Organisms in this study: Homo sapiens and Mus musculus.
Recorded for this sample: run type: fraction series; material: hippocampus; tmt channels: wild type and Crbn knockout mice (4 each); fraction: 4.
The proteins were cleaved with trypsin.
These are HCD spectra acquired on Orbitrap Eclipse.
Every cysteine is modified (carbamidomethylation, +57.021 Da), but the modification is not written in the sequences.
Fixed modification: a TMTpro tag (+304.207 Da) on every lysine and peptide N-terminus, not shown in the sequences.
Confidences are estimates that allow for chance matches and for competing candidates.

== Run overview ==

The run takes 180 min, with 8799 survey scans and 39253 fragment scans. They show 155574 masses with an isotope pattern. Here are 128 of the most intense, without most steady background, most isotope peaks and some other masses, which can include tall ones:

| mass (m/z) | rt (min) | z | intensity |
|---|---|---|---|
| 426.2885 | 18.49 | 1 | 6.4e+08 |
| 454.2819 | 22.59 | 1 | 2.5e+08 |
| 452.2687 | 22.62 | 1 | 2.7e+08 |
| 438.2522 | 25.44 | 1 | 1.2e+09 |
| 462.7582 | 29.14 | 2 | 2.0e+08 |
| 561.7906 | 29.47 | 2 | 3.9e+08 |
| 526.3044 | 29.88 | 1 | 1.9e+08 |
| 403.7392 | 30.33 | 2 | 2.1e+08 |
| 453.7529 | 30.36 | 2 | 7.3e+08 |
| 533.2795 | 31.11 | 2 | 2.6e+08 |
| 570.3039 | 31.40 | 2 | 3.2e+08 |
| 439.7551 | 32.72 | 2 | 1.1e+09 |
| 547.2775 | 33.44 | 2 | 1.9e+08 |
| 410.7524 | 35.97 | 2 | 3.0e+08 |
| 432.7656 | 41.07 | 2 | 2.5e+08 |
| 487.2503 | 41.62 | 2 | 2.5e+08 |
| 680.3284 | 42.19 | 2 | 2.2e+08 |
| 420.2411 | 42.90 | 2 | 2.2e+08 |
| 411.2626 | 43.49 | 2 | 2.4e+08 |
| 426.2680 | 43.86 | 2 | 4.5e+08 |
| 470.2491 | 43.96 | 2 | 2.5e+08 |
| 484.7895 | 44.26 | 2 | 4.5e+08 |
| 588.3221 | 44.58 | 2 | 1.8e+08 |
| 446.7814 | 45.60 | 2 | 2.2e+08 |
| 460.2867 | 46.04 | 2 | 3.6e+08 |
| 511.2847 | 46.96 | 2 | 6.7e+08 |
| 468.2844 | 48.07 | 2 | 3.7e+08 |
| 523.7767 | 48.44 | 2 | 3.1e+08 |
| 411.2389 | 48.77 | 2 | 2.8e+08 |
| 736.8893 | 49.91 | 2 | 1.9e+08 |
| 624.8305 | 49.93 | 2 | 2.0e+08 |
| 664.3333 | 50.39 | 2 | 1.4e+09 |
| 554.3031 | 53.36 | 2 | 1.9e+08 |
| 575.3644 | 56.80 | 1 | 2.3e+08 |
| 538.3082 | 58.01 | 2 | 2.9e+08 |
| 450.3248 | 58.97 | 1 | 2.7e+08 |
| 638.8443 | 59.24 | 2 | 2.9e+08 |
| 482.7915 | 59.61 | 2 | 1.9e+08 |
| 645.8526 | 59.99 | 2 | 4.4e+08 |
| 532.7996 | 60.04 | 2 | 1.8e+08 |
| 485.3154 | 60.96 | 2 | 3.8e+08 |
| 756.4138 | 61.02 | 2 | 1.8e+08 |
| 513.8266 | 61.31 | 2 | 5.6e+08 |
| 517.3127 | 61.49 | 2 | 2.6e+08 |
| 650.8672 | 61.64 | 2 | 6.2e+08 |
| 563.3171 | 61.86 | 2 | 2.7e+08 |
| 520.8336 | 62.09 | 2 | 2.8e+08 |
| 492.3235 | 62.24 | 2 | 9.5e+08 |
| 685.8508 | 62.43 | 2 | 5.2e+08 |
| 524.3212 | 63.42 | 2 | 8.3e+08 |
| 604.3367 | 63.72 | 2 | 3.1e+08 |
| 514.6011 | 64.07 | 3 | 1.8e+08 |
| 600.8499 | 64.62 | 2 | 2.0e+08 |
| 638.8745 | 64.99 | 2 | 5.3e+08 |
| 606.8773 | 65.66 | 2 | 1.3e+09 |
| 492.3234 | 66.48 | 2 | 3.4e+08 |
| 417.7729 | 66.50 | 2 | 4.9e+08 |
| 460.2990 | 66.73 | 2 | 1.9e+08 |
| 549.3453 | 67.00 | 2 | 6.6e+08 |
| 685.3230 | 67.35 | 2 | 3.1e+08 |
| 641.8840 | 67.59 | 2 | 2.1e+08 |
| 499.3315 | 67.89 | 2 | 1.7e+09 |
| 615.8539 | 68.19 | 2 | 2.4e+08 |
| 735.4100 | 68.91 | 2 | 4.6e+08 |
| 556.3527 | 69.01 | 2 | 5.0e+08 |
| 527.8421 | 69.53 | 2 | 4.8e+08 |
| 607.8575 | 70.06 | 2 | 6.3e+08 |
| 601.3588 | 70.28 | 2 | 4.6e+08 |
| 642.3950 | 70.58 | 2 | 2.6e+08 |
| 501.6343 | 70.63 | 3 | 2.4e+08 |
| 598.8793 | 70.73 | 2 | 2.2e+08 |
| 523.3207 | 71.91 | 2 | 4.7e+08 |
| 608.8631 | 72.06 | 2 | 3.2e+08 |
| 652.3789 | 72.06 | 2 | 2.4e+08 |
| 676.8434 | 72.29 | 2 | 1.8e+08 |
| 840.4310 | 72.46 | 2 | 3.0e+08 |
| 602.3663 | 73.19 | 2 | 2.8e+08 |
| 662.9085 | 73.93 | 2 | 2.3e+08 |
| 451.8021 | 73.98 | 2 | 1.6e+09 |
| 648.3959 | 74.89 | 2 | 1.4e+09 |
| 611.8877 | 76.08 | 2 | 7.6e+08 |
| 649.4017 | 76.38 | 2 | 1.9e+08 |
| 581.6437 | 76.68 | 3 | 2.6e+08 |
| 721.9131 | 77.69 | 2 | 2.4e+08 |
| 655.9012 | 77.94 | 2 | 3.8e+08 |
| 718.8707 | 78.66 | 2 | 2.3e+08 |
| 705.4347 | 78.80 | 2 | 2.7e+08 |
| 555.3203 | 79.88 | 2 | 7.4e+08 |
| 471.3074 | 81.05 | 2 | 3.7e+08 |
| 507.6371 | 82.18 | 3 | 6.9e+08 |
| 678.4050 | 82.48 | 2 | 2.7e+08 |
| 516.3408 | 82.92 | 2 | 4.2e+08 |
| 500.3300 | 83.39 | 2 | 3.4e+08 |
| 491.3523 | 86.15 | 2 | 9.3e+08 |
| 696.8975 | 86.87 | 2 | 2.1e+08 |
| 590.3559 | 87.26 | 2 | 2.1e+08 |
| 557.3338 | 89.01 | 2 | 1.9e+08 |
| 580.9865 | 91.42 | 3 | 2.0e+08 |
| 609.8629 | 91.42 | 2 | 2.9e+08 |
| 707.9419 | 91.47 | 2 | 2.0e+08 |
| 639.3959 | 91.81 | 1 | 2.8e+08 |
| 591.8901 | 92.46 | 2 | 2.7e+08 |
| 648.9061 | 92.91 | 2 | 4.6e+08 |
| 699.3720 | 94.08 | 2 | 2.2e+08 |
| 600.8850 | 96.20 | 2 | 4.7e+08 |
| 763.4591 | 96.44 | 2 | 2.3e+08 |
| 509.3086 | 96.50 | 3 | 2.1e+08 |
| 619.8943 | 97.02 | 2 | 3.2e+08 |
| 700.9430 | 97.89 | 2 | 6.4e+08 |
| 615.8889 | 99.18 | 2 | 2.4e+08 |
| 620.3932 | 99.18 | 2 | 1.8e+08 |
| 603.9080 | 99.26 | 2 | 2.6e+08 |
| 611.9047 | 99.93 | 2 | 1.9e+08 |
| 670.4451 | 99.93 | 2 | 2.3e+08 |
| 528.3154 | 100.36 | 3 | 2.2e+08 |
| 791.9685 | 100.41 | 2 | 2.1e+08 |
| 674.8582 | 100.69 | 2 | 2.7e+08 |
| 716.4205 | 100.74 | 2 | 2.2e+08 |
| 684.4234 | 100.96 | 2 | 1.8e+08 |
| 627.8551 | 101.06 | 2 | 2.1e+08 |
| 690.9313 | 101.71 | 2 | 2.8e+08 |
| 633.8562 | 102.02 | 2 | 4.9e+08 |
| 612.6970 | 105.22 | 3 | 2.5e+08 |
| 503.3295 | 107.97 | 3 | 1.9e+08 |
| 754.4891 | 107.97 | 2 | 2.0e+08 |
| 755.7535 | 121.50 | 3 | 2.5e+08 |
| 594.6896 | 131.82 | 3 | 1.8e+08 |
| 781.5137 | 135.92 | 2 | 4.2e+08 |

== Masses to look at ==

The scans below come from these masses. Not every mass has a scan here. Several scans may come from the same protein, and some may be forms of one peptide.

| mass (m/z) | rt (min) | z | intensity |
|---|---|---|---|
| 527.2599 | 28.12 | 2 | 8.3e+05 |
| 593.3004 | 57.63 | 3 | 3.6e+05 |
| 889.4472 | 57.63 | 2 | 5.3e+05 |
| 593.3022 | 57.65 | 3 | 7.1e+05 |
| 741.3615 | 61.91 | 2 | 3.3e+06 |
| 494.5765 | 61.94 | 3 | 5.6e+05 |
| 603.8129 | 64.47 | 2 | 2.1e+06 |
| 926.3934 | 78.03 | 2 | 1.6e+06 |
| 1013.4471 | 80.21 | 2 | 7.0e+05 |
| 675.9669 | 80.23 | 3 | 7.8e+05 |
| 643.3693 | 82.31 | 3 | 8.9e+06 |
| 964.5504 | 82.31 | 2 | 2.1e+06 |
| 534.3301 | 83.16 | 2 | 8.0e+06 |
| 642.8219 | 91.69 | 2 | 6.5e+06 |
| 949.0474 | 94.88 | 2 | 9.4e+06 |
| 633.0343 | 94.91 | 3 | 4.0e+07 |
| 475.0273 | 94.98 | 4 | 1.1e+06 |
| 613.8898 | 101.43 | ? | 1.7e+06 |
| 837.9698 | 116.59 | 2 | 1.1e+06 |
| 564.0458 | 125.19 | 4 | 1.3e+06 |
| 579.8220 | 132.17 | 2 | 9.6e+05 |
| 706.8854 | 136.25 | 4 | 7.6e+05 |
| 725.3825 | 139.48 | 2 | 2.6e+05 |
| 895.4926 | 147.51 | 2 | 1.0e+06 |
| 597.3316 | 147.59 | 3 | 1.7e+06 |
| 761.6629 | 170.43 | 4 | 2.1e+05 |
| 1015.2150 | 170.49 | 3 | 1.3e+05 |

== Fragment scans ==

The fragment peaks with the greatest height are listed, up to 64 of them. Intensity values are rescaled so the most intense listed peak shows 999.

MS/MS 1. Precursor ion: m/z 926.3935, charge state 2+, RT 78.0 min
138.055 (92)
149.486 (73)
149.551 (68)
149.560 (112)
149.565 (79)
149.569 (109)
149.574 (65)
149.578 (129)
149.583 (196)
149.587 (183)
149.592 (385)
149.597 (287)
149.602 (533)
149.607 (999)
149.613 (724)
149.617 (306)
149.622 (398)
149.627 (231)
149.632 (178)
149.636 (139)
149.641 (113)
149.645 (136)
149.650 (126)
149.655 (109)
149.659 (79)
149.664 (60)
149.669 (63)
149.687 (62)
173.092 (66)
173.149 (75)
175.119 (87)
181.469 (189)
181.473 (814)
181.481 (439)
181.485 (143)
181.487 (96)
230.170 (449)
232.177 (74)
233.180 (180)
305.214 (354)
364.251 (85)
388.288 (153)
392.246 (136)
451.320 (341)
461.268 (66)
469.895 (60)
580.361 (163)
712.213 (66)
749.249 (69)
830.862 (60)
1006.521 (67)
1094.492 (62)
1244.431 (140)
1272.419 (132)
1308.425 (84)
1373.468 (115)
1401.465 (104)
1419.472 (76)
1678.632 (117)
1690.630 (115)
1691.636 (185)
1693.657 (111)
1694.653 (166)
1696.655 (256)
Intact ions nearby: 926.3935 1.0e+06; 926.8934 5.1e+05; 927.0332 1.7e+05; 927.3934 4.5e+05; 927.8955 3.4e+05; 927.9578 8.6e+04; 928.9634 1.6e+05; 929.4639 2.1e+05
Potential peptides: no confident match

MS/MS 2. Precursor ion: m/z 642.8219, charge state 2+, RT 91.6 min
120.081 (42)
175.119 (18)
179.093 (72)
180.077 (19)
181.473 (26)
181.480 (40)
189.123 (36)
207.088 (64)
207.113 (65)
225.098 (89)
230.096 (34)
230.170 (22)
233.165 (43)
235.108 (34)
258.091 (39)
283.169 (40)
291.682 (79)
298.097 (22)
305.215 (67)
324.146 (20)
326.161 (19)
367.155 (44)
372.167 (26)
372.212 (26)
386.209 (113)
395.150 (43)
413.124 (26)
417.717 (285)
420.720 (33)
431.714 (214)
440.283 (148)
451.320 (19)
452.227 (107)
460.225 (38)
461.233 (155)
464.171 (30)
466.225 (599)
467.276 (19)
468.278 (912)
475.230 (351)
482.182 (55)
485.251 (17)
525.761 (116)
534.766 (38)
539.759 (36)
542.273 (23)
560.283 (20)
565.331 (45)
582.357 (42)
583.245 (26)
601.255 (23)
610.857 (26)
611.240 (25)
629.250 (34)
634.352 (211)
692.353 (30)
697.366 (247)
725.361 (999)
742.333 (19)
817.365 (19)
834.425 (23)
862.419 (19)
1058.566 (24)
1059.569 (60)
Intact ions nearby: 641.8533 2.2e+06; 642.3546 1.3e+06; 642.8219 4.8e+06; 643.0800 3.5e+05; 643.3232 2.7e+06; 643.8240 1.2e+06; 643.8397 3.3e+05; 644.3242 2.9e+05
Potential peptides: {"YPCHSFIG": "high"}
Source protein: Inositol monophosphatase 1 (Impa1, O55023)
Marked peaks: 120.081 imm. F | 189.123 y2 | 207.088 int HS-H2O | 207.113 int SF-CO | 225.098 int HS | 230.096 int PC-CO | 235.108 int SF | 258.091 int PC | 298.097 int CH | 305.215 intact tag | 372.167 int HSF | 395.150 int PCH | 431.714 b4^2 | 440.283 a1 | 466.225 b5-H2O^2 | 468.278 b1 | 475.230 b5^2 | 482.182 int PCHS | 485.251 int HSFI | 539.759 b6-H2O^2 | 542.273 y5-H2O | 560.283 y5 | 565.331 b2 | 629.250 int PCHSF | 697.366 a3 | 725.361 b3 | 742.333 int PCHSFI | 817.365 y7 | 834.425 a4 | 862.419 b4

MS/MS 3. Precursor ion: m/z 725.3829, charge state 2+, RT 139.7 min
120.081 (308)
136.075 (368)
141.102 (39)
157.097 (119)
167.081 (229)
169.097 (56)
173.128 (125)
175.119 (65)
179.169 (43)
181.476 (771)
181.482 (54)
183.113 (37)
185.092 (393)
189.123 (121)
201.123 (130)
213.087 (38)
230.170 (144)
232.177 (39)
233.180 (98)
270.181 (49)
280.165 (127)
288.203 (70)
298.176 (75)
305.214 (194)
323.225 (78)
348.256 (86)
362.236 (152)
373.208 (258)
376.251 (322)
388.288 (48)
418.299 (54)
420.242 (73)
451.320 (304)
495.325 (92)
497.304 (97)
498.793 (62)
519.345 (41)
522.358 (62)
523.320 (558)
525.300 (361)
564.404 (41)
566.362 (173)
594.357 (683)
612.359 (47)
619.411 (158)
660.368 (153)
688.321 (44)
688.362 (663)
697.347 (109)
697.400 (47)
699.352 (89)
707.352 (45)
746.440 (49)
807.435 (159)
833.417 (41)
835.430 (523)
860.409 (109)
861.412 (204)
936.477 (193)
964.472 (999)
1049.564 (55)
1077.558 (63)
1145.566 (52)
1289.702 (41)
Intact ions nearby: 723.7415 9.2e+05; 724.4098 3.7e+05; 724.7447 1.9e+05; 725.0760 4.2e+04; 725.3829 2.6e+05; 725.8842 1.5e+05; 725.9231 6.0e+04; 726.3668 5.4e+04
Potential peptides: {"GYYFEIPSIG": "very high"}
Source protein: Voltage-dependent calcium channel subunit alpha-2/delta-2 (Cacna2d2, Q6PHS9)
Marked peaks: 120.081 imm. F | 136.075 imm. Y | 189.123 y2 | 280.165 int IPS-H2O | 298.176 int IPS | 305.214 intact tag | 362.236 b1 | 373.208 y4 | 497.304 a2 | 525.300 b2 | 660.368 a3 | 688.362 b3 | 807.435 a4 | 835.430 b4 | 936.477 a5 | 964.472 b5 | 1049.564 a6 | 1077.558 b6

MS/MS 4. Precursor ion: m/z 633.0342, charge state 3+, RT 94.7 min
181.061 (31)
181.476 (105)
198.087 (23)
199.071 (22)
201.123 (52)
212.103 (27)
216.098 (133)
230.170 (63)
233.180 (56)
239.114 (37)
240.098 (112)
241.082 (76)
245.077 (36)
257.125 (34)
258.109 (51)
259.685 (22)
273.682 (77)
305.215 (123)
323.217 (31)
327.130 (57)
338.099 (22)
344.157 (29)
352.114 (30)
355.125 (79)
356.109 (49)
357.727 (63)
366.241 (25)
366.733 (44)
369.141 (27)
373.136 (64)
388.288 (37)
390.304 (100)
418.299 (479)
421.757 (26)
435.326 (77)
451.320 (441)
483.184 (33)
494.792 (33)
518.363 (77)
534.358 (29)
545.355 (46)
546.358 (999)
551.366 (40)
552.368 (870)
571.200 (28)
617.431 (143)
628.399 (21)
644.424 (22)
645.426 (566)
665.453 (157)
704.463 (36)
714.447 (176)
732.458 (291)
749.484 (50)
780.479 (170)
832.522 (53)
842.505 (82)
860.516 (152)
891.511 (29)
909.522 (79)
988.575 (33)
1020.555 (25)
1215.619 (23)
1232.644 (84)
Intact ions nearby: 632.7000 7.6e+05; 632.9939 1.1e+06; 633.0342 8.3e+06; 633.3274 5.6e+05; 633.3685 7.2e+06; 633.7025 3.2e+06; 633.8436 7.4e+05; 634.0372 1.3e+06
Potential peptides: {"LQVSQQEDITK": "very high"}
Source protein: Inositol monophosphatase 1 (Impa1, O55023)
Marked peaks: 198.087 int SQ-H2O | 216.098 int SQ | 240.098 int QE-H2O | 245.077 int ED | 257.125 int QQ | 258.109 int QE | 305.215 intact tag | 344.157 int SQQ | 355.125 int QED-H2O | 373.136 int QED | 390.304 a1 | 418.299 b1 | 451.320 y1 | 518.363 a2 | 534.358 y2-H2O | 546.358 b2 | 552.368 y2 | 617.431 a3 | 628.399 b3-NH3 | 645.426 b3 | 665.453 y3 | 704.463 a4 | 714.447 b4-H2O | 732.458 b4 | 780.479 y4 | 832.522 a5 | 842.505 b5-H2O | 860.516 b5 | 891.511 y5-H2O | 909.522 y5 | 988.575 b6 | 1020.555 y6-NH3 | 1215.619 b8-NH3 | 1232.644 b8

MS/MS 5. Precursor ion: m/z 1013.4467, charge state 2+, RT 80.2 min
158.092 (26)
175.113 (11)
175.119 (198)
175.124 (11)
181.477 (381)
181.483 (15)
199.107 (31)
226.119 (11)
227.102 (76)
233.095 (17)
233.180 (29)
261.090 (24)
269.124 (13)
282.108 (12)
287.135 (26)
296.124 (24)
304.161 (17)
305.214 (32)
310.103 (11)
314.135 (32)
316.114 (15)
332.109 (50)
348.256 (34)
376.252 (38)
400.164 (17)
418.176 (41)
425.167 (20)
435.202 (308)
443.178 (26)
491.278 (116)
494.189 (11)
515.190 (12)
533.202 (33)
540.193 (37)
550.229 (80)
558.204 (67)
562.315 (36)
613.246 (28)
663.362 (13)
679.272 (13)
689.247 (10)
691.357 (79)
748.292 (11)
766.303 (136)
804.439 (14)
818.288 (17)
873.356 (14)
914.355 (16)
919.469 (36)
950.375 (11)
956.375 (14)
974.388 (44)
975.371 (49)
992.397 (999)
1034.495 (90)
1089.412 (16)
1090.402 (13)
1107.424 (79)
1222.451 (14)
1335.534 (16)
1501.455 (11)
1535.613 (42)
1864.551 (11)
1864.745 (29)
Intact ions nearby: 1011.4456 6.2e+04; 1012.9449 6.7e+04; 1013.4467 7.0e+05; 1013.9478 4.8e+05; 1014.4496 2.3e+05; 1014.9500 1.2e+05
Potential peptides: {"ADAELDDPESEDMER": "very high"}
Source protein: Voltage-dependent calcium channel subunit alpha-2/delta-2 (Cacna2d2, Q6PHS9)
Marked peaks: 158.092 y1-NH3 | 175.119 y1 | 199.107 int PE-CO | 227.102 int PE | 233.095 int ME-CO | 261.090 int ME | 287.135 y2-NH3 | 296.124 int PES-H2O | 304.161 y2 | 305.214 intact tag | 314.135 int PES | 316.114 int DAE | 332.109 int SED | 348.256 a1 | 376.252 b1 | 418.176 y3-NH3 | 435.202 y3 | 443.178 int PESE | 491.278 b2 | 533.202 y4-NH3 | 550.229 y4 | 558.204 int PESED | 562.315 b3 | 663.362 a4 | 679.272 y5 | 689.247 int PESEDM | 691.357 b4 | 748.292 y6-H2O | 766.303 y6 | 804.439 b5 | 919.469 b6 | 974.388 y8-H2O | 975.371 y8-NH3 | 992.397 y8 | 1034.495 b7 | 1089.412 y9-H2O | 1090.402 y9-NH3 | 1107.424 y9 | 1222.451 y10 | 1335.534 y11 | 1535.613 y13

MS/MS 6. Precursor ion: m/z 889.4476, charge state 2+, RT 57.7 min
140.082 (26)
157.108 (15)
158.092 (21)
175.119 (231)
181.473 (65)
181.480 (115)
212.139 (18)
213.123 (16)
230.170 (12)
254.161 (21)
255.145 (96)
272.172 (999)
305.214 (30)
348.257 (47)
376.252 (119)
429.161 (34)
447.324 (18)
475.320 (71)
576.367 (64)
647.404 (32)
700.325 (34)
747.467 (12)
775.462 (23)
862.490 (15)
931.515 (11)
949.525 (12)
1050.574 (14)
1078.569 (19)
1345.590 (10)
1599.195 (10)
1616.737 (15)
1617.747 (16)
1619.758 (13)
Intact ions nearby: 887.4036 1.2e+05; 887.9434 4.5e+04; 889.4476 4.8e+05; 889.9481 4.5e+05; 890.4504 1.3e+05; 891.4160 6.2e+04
Potential peptides: {"AVTAQSSEPSEDPR": "very high"}
Source protein: Kinase (Itpkb, B2RXC2)
Marked peaks: 157.108 y1-H2O | 158.092 y1-NH3 | 175.119 y1 | 254.161 y2-H2O | 255.145 y2-NH3 | 272.172 y2 | 305.214 intact tag | 348.257 a1 | 376.252 b1 | 429.161 int PSED | 447.324 a2 | 475.320 b2 | 576.367 b3 | 647.404 b4 | 700.325 y6 | 747.467 a5 | 775.462 b5 | 862.490 b6 | 931.515 b7-H2O | 949.525 b7 | 1050.574 a8 | 1078.569 b8

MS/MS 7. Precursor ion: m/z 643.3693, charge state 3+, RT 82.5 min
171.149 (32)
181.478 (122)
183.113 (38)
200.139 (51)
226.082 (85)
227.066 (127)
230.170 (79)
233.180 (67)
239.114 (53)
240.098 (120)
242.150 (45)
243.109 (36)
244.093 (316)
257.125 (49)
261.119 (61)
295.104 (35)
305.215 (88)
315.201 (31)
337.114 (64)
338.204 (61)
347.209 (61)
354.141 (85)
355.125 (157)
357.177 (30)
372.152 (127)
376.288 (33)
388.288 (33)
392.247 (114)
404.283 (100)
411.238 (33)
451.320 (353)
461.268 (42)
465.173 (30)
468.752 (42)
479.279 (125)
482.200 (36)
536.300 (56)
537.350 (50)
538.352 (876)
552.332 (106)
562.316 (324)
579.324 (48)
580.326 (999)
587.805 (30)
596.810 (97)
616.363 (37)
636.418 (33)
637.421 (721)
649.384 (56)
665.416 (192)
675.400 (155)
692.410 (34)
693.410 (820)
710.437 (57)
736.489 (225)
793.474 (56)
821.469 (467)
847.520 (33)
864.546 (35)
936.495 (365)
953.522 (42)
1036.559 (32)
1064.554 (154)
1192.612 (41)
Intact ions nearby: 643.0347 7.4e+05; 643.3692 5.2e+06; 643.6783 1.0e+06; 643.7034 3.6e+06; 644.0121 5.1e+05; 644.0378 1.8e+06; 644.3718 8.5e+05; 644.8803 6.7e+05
Potential peptides: {"SSTIQDQQVVSK": "very high"}
Source protein: Actin-binding protein WASF3 (Wasf3, Q8VHI6)
Marked peaks: 242.150 int IQ | 244.093 int QD | 257.125 int QQ | 305.215 intact tag | 357.177 int IQD | 372.152 int QDQ | 392.247 b1 | 451.320 y1 | 461.268 b2-H2O | 479.279 b2 | 538.352 y2 | 552.332 a3 | 562.316 b3-H2O | 580.326 b3 | 637.421 y3 | 665.416 a4 | 675.400 b4-H2O | 693.410 b4 | 736.489 y4 | 793.474 a5 | 821.469 b5 | 847.520 y5-NH3 | 864.546 y5 | 936.495 b6 | 1036.559 a7 | 1064.554 b7 | 1192.612 b8

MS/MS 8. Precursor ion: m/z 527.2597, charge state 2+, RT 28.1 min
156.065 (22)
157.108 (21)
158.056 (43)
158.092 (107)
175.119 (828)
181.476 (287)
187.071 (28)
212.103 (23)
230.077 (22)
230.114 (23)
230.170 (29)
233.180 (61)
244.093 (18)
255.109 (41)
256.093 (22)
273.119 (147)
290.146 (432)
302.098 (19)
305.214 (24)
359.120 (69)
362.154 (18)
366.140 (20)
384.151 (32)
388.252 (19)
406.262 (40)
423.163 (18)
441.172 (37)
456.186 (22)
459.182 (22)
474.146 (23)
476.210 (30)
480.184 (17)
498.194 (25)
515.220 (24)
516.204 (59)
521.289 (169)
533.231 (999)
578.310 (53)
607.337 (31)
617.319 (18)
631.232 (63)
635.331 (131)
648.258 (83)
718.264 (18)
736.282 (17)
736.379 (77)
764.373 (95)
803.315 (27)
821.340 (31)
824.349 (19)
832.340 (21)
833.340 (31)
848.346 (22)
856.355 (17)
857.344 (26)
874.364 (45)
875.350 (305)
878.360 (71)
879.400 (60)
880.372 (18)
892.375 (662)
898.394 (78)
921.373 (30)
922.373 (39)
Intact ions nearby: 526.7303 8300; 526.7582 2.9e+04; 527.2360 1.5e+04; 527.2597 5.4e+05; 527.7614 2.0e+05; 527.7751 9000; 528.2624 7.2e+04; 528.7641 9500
Potential peptides: {"TDGGEDR": "very high"}
Source protein: Voltage-dependent calcium channel subunit alpha-2/delta-2 (Cacna2d2, Q6PHS9)
Marked peaks: 157.108 y1-H2O | 158.092 y1-NH3 | 175.119 y1 | 187.071 int GE | 230.077 int DGG | 244.093 int GGE | 273.119 y2-NH3 | 290.146 y2 | 302.098 int GED | 305.214 intact tag | 359.120 int DGGE | 406.262 b1 | 459.182 y4-NH3 | 476.210 y4 | 515.220 y5-H2O | 516.204 y5-NH3 | 521.289 b2 | 533.231 y5 | 578.310 b3 | 607.337 a4 | 617.319 b4-H2O | 631.232 y6-NH3 | 635.331 b4 | 648.258 y6 | 736.379 a5 | 764.373 b5 | 879.400 b6

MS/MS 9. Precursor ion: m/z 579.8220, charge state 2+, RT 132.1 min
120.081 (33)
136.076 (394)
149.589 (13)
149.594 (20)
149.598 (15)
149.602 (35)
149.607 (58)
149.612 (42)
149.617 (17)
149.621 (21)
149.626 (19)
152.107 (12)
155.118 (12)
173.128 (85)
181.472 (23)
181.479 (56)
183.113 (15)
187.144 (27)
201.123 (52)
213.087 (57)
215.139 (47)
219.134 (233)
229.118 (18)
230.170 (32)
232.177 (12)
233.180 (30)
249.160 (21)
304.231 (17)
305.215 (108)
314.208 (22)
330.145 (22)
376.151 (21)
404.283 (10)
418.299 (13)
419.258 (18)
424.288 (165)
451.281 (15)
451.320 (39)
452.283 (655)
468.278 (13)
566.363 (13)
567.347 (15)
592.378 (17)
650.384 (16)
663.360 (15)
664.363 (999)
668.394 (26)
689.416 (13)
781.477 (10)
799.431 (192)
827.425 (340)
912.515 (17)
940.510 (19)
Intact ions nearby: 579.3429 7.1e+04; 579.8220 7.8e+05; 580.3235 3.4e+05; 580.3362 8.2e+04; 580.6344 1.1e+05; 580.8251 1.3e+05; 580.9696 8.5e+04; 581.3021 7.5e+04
Potential peptides: {"FPDYLTV": "moderate"}
Source protein: Arginine--tRNA ligase, cytoplasmic (Rars1, Q9D0I9), if the peptide is right
Marked peaks: 120.081 imm. F | 136.076 imm. Y | 187.144 int LT-CO | 201.123 y2-H2O | 213.087 int PD | 215.139 int LT | 219.134 y2 | 305.215 intact tag | 314.208 y3-H2O | 376.151 int PDY | 424.288 a1 | 452.283 b1 | 664.363 b3 | 799.431 a4 | 827.425 b4 | 912.515 a5 | 940.510 b5

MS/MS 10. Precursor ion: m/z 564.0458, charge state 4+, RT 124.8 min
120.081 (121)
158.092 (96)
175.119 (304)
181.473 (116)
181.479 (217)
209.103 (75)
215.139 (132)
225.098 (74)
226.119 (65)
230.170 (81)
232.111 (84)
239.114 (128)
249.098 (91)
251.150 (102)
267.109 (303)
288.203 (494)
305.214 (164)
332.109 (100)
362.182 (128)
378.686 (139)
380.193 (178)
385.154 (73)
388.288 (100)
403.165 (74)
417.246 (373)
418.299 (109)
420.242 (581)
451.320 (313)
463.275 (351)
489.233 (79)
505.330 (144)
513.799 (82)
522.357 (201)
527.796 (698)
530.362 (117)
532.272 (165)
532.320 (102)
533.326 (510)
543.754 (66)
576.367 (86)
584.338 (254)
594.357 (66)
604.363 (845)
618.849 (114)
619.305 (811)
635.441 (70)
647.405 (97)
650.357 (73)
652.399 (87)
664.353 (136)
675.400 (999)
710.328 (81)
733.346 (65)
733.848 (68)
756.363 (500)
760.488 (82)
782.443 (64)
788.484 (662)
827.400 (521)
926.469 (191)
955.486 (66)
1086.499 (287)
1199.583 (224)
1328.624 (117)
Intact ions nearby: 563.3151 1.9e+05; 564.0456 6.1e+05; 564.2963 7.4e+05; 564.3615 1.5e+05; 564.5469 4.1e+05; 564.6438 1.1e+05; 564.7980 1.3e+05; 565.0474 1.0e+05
Potential peptides: {"DLAALHEICVAHSDELR": "very high"}
Source protein: Ras GTPase-activating protein 1 (RASA1, P20936, Homo sapiens)
Marked peaks: 158.092 y1-NH3 | 175.119 y1 | 209.103 int AH | 225.098 int HS | 239.114 int HE-CO | 249.098 int HE-H2O | 251.150 int LH | 267.109 int HE | 288.203 y2 | 305.214 intact tag | 332.109 int SDE | 362.182 int LHE-H2O | 378.686 y6^2 | 380.193 int LHE | 385.154 int EIC-H2O | 403.165 int EIC | 417.246 y3 | 420.242 b1 | 463.275 b6^2 | 489.233 y12^3 | 505.330 a2 | 527.796 b7^2 | 532.272 y4 | 533.326 b2 | 543.754 y9^2 | 576.367 a3 | 584.338 b8^2 | 604.363 b3 | 619.305 y5 | 647.405 a4 | 664.353 b9^2 | 675.400 b4 | 733.346 y12^2 | 733.848 y12^2 iso1 | 756.363 y6 | 760.488 a5 | 788.484 b5 | 827.400 y7 | 926.469 y8 | 1086.499 y9 | 1199.583 y10 | 1328.624 y11

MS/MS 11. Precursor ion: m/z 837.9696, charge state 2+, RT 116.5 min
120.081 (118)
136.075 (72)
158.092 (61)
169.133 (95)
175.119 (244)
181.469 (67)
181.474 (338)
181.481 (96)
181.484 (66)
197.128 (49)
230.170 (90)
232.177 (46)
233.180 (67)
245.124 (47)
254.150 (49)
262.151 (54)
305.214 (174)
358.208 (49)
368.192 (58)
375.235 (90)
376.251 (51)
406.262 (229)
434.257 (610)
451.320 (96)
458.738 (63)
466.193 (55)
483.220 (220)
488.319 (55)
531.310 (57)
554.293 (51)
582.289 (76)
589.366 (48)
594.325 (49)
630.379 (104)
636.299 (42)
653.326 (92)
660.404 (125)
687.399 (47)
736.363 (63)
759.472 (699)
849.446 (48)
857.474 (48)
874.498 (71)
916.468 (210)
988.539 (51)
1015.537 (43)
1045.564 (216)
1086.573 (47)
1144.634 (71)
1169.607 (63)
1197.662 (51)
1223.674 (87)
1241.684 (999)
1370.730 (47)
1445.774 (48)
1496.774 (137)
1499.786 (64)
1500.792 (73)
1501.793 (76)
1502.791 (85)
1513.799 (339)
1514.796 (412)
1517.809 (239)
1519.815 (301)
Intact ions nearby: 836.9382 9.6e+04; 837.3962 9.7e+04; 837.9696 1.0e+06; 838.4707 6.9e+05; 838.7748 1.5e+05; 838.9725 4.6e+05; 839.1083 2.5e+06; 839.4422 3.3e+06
Potential peptides: {"EPVGNDVATILSR": "very high"}
Source protein: Actin-binding protein WASF3 (Wasf3, Q8VHI6)
Marked peaks: 158.092 y1-NH3 | 169.133 int PV-CO | 175.119 y1 | 197.128 int PV | 245.124 y2-NH3 | 254.150 int PVG | 262.151 y2 | 305.214 intact tag | 358.208 y3-NH3 | 368.192 int PVGN | 375.235 y3 | 406.262 a1 | 434.257 b1 | 483.220 int PVGND | 488.319 y4 | 531.310 b2 | 582.289 int PVGNDV | 589.366 y5 | 630.379 b3 | 660.404 y6 | 687.399 b4 | 759.472 y7 | 857.474 y8-NH3 | 874.498 y8 | 916.468 b6 | 988.539 y9 | 1015.537 b7 | 1045.564 y10 | 1086.573 b8 | 1144.634 y11 | 1169.607 b9-H2O | 1223.674 y12-H2O | 1241.684 y12

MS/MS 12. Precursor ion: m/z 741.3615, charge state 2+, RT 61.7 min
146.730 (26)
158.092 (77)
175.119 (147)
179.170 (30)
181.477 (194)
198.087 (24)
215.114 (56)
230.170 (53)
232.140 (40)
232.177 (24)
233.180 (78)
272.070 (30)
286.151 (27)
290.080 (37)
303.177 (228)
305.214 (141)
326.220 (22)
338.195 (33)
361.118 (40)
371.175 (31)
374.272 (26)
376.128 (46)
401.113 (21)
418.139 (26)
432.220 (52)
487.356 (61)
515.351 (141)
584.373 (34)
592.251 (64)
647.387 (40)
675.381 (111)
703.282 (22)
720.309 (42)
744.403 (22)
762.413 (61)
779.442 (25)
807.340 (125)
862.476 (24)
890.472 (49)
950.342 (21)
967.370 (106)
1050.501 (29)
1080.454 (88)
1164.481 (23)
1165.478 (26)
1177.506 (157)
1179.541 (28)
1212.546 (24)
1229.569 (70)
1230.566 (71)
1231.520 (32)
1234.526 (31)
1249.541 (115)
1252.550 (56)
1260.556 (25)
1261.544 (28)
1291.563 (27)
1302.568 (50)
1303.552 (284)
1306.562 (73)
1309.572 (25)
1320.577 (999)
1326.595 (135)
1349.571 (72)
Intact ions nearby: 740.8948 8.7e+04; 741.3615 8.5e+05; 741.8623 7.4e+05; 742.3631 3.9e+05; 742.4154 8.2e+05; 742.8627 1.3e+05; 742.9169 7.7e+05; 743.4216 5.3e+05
Potential peptides: {"PLCSQCEAGR": "very high"}
Source protein: Voltage-dependent calcium channel subunit alpha-2/delta-2 (Cacna2d2, Q6PHS9)
Marked peaks: 158.092 y1-NH3 | 175.119 y1 | 215.114 y2-NH3 | 232.140 y2 | 286.151 y3-NH3 | 303.177 y3 | 305.214 intact tag | 361.118 int CEA | 374.272 a1 | 376.128 int CSQ | 418.139 int QCE | 432.220 y4 | 487.356 a2 | 515.351 b2 | 592.251 y5 | 647.387 a3 | 675.381 b3 | 703.282 y6-NH3 | 720.309 y6 | 744.403 b4-H2O | 762.413 b4 | 807.340 y7 | 862.476 a5 | 890.472 b5 | 950.342 y8-NH3 | 967.370 y8 | 1050.501 b6 | 1080.454 y9 | 1179.541 b7

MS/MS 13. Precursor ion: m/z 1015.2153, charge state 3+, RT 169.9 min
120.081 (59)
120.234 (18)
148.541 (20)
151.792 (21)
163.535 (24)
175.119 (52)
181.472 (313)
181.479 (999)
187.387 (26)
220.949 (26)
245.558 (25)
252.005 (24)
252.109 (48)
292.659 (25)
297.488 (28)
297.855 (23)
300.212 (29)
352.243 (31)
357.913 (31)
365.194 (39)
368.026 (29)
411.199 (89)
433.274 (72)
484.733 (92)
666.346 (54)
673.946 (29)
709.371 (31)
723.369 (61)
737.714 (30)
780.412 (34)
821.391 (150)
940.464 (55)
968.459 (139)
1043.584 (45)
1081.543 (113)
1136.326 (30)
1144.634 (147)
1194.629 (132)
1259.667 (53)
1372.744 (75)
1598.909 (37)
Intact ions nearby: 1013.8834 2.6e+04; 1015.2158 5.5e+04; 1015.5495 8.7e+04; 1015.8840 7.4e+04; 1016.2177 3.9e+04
Potential peptides: {"QCNNFLLHNLILDTGITQQLVER": "very high"}
Source protein: Voltage-dependent calcium channel subunit alpha-2/delta-2 (Cacna2d2, Q6PHS9)
Marked peaks: 120.081 imm. F | 175.119 y1 | 365.194 int LHN | 433.274 b1 | 666.346 b8^2 | 723.369 b9^2 | 821.391 b4 | 940.464 a5 | 968.459 b5 | 1043.584 y9 | 1081.543 b6 | 1144.634 y10 | 1194.629 b7 | 1259.667 y11 | 1372.744 y12 | 1598.909 y14

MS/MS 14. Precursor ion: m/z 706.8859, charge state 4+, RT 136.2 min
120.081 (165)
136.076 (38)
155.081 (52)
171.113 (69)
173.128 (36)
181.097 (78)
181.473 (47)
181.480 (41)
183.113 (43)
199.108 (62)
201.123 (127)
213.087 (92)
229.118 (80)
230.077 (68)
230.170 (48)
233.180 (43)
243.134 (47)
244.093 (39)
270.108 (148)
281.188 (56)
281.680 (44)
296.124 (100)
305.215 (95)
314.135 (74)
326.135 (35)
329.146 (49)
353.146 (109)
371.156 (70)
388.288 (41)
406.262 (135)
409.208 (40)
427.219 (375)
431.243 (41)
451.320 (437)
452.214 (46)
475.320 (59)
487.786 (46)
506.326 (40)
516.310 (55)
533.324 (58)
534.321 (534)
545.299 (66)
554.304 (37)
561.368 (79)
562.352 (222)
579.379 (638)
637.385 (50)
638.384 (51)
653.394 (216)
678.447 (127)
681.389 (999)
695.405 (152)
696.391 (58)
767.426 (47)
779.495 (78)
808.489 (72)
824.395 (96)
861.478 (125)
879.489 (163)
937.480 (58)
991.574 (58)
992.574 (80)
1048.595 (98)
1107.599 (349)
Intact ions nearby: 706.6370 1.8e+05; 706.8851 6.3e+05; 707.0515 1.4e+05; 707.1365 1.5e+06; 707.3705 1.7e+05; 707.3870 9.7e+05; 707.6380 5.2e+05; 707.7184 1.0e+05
Potential peptides: {"TQFPTLDIEVDGGVGPDTVQK": "very high"}
Source protein: Ribulose-phosphate 3-epimerase (Rpe, Q8VEE0)
Marked peaks: 120.081 imm. F | 155.081 int GP | 171.113 int PT-CO | 173.128 int TV-CO | 181.097 int PT-H2O | 183.113 int TV-H2O | 199.108 int PT | 201.123 int TV | 213.087 int PD | 229.118 int LD | 230.077 int DGG | 243.134 int IE | 270.108 int GPD | 281.680 y2-NH3^2 | 296.124 int PDT-H2O | 305.215 intact tag | 314.135 int PDT | 329.146 int VDGG | 371.156 int GPDT | 406.262 b1 | 427.219 int PTLD | 451.320 y1 | 506.326 a2 | 516.310 b2-H2O | 534.321 b2 | 561.368 y2-H2O | 562.352 y2-NH3 | 579.379 y2 | 653.394 a3 | 678.447 y3 | 681.389 b3 | 779.495 y4 | 861.478 b5-H2O | 879.489 b5 | 991.574 y6 | 992.574 b6 | 1048.595 y7 | 1107.599 b7

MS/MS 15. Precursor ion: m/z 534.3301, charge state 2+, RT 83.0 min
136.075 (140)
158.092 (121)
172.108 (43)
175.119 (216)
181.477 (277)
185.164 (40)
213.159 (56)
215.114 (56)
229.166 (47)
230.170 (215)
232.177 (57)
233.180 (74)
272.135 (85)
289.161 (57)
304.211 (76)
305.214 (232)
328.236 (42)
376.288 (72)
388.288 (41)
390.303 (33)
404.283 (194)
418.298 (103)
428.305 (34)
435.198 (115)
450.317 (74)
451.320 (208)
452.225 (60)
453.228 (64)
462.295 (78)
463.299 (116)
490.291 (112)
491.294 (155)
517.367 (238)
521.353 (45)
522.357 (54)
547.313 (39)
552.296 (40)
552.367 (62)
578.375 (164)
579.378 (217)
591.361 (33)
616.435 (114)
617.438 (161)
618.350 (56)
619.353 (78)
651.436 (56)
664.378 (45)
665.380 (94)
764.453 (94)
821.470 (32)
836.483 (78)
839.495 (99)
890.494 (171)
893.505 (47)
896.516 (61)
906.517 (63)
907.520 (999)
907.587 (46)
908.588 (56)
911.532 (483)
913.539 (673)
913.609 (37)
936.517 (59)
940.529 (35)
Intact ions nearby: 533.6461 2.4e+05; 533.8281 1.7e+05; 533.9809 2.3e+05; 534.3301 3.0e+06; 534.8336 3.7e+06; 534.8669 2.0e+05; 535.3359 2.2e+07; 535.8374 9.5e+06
Potential peptides: {"VLVYGGR": "very high"}
Source protein: Dihydropteridine reductase (Qdpr, Q8BVI4)
Marked peaks: 136.075 imm. Y | 158.092 y1-NH3 | 175.119 y1 | 215.114 y2-NH3 | 272.135 y3-NH3 | 289.161 y3 | 305.214 intact tag | 376.288 a1 | 404.283 b1 | 435.198 y4-NH3 | 452.225 y4 | 517.367 b2 | 616.435 b3 | 664.378 y6

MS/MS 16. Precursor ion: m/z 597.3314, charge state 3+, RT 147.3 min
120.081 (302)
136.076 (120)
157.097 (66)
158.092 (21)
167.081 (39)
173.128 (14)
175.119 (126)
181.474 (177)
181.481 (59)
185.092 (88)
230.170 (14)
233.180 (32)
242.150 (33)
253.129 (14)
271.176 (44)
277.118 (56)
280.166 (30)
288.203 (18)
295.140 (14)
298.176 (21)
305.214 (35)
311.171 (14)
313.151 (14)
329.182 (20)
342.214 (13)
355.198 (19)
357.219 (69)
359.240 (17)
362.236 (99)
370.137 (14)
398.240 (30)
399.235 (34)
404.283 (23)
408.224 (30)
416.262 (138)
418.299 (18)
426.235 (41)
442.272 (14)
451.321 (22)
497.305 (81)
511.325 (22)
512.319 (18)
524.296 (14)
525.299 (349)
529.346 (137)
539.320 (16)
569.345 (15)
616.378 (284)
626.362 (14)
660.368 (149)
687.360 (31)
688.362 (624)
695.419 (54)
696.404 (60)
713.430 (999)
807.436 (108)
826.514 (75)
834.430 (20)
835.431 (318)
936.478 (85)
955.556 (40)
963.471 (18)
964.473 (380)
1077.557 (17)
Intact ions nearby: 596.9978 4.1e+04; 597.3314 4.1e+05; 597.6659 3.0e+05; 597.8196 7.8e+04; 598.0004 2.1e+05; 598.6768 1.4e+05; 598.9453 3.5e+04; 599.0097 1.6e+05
Against scan 3, the neutral mass is about 340.22 Da heavier. Recurring here: scan 3's b1, b2, b3, b4, b5 and b6. Moved by the same mass: scan 3's y2 to 529.346 (y5 here), y4 to 713.430 (y7 here).
Potential peptides: {"GYYFEIPSIGAIR": "very high"}
Source protein: Voltage-dependent calcium channel subunit alpha-2/delta-2 (Cacna2d2, Q6PHS9)
Marked peaks: 120.081 imm. F | 136.076 imm. Y | 157.097 int PS-CO | 158.092 y1-NH3 | 167.081 int PS-H2O | 175.119 y1 | 185.092 int PS | 242.150 int IGA | 271.176 y2-NH3 | 277.118 int FE | 280.166 int IPS-H2O | 288.203 y2 | 298.176 int IPS | 305.214 intact tag | 329.182 int SIGA | 342.214 y3-NH3 | 355.198 int PSIG | 357.219 y7^2 | 359.240 y3 | 362.236 b1 | 399.235 y4-NH3 | 416.262 y4 | 426.235 int PSIGA | 497.305 a2 | 512.319 y5-NH3 | 525.299 b2 | 529.346 y5 | 539.320 int PSIGAI | 616.378 y6 | 660.368 a3 | 688.362 b3 | 695.419 y7-H2O | 696.404 y7-NH3 | 713.430 y7 | 807.436 a4 | 826.514 y8 | 835.431 b4 | 936.478 a5 | 955.556 y9 | 964.473 b5 | 1077.557 b6

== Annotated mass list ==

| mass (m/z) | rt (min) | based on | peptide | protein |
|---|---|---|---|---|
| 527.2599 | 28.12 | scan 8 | TDGGEDR | Cacna2d2 |
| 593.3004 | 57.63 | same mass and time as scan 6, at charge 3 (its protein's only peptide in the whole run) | AVTAQSSEPSEDPR | Itpkb (rests on one peptide) |
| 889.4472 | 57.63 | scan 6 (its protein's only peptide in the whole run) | AVTAQSSEPSEDPR | Itpkb (rests on one peptide) |
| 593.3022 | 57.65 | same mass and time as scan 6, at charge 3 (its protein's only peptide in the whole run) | AVTAQSSEPSEDPR | Itpkb (rests on one peptide) |
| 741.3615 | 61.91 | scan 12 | PLCSQCEAGR | Cacna2d2 |
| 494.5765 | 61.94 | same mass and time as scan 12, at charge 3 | PLCSQCEAGR | Cacna2d2 |
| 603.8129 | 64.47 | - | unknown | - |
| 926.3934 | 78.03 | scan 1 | unknown | - |
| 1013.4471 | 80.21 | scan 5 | ADAELDDPESEDMER | Cacna2d2 |
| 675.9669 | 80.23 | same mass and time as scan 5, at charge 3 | ADAELDDPESEDMER | Cacna2d2 |
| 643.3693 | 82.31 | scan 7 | SSTIQDQQVVSK | Wasf3 |
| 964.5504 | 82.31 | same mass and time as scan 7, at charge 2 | SSTIQDQQVVSK | Wasf3 |
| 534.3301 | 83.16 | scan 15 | VLVYGGR | Qdpr |
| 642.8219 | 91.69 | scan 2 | YPCHSFIG | Impa1 |
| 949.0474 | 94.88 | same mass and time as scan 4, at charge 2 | LQVSQQEDITK | Impa1 |
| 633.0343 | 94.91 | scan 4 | LQVSQQEDITK | Impa1 |
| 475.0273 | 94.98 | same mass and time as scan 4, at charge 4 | LQVSQQEDITK | Impa1 |
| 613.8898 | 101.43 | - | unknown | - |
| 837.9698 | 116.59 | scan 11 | EPVGNDVATILSR | Wasf3 |
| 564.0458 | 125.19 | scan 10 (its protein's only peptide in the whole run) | DLAALHEICVAHSDELR | RASA1 (rests on one peptide) |
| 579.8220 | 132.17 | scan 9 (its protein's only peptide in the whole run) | FPDYLTV (uncertain) | Rars1, if the peptide is right (rests on one peptide) |
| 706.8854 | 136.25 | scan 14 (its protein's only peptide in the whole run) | TQFPTLDIEVDGGVGPDTVQK | Rpe (rests on one peptide) |
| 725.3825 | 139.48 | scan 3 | GYYFEIPSIG | Cacna2d2 |
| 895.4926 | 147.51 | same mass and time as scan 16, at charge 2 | GYYFEIPSIGAIR | Cacna2d2 |
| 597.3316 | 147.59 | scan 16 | GYYFEIPSIGAIR | Cacna2d2 |
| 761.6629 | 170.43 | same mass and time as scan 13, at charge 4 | QCNNFLLHNLILDTGITQQLVER | Cacna2d2 |
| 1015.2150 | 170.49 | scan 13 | QCNNFLLHNLILDTGITQQLVER | Cacna2d2 |

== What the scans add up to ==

- Scans 2 and 4: 2 peptides of Inositol monophosphatase 1 (Impa1, O55023). These scans cover residues 62-69 and 146-156 of its 277 residues.
- Scans 3, 5, 8, 12, 13 and 16: 6 peptides of Voltage-dependent calcium channel subunit alpha-2/delta-2 (Cacna2d2, Q6PHS9). These scans cover residues 169-183, 403-409, 450-462, 724-746 and 1063-1072 of its 1154 residues.
- Scans 7 and 11: 2 peptides of Actin-binding protein WASF3 (Wasf3, Q8VHI6). These scans cover residues 103-114 and 467-479 of its 501 residues.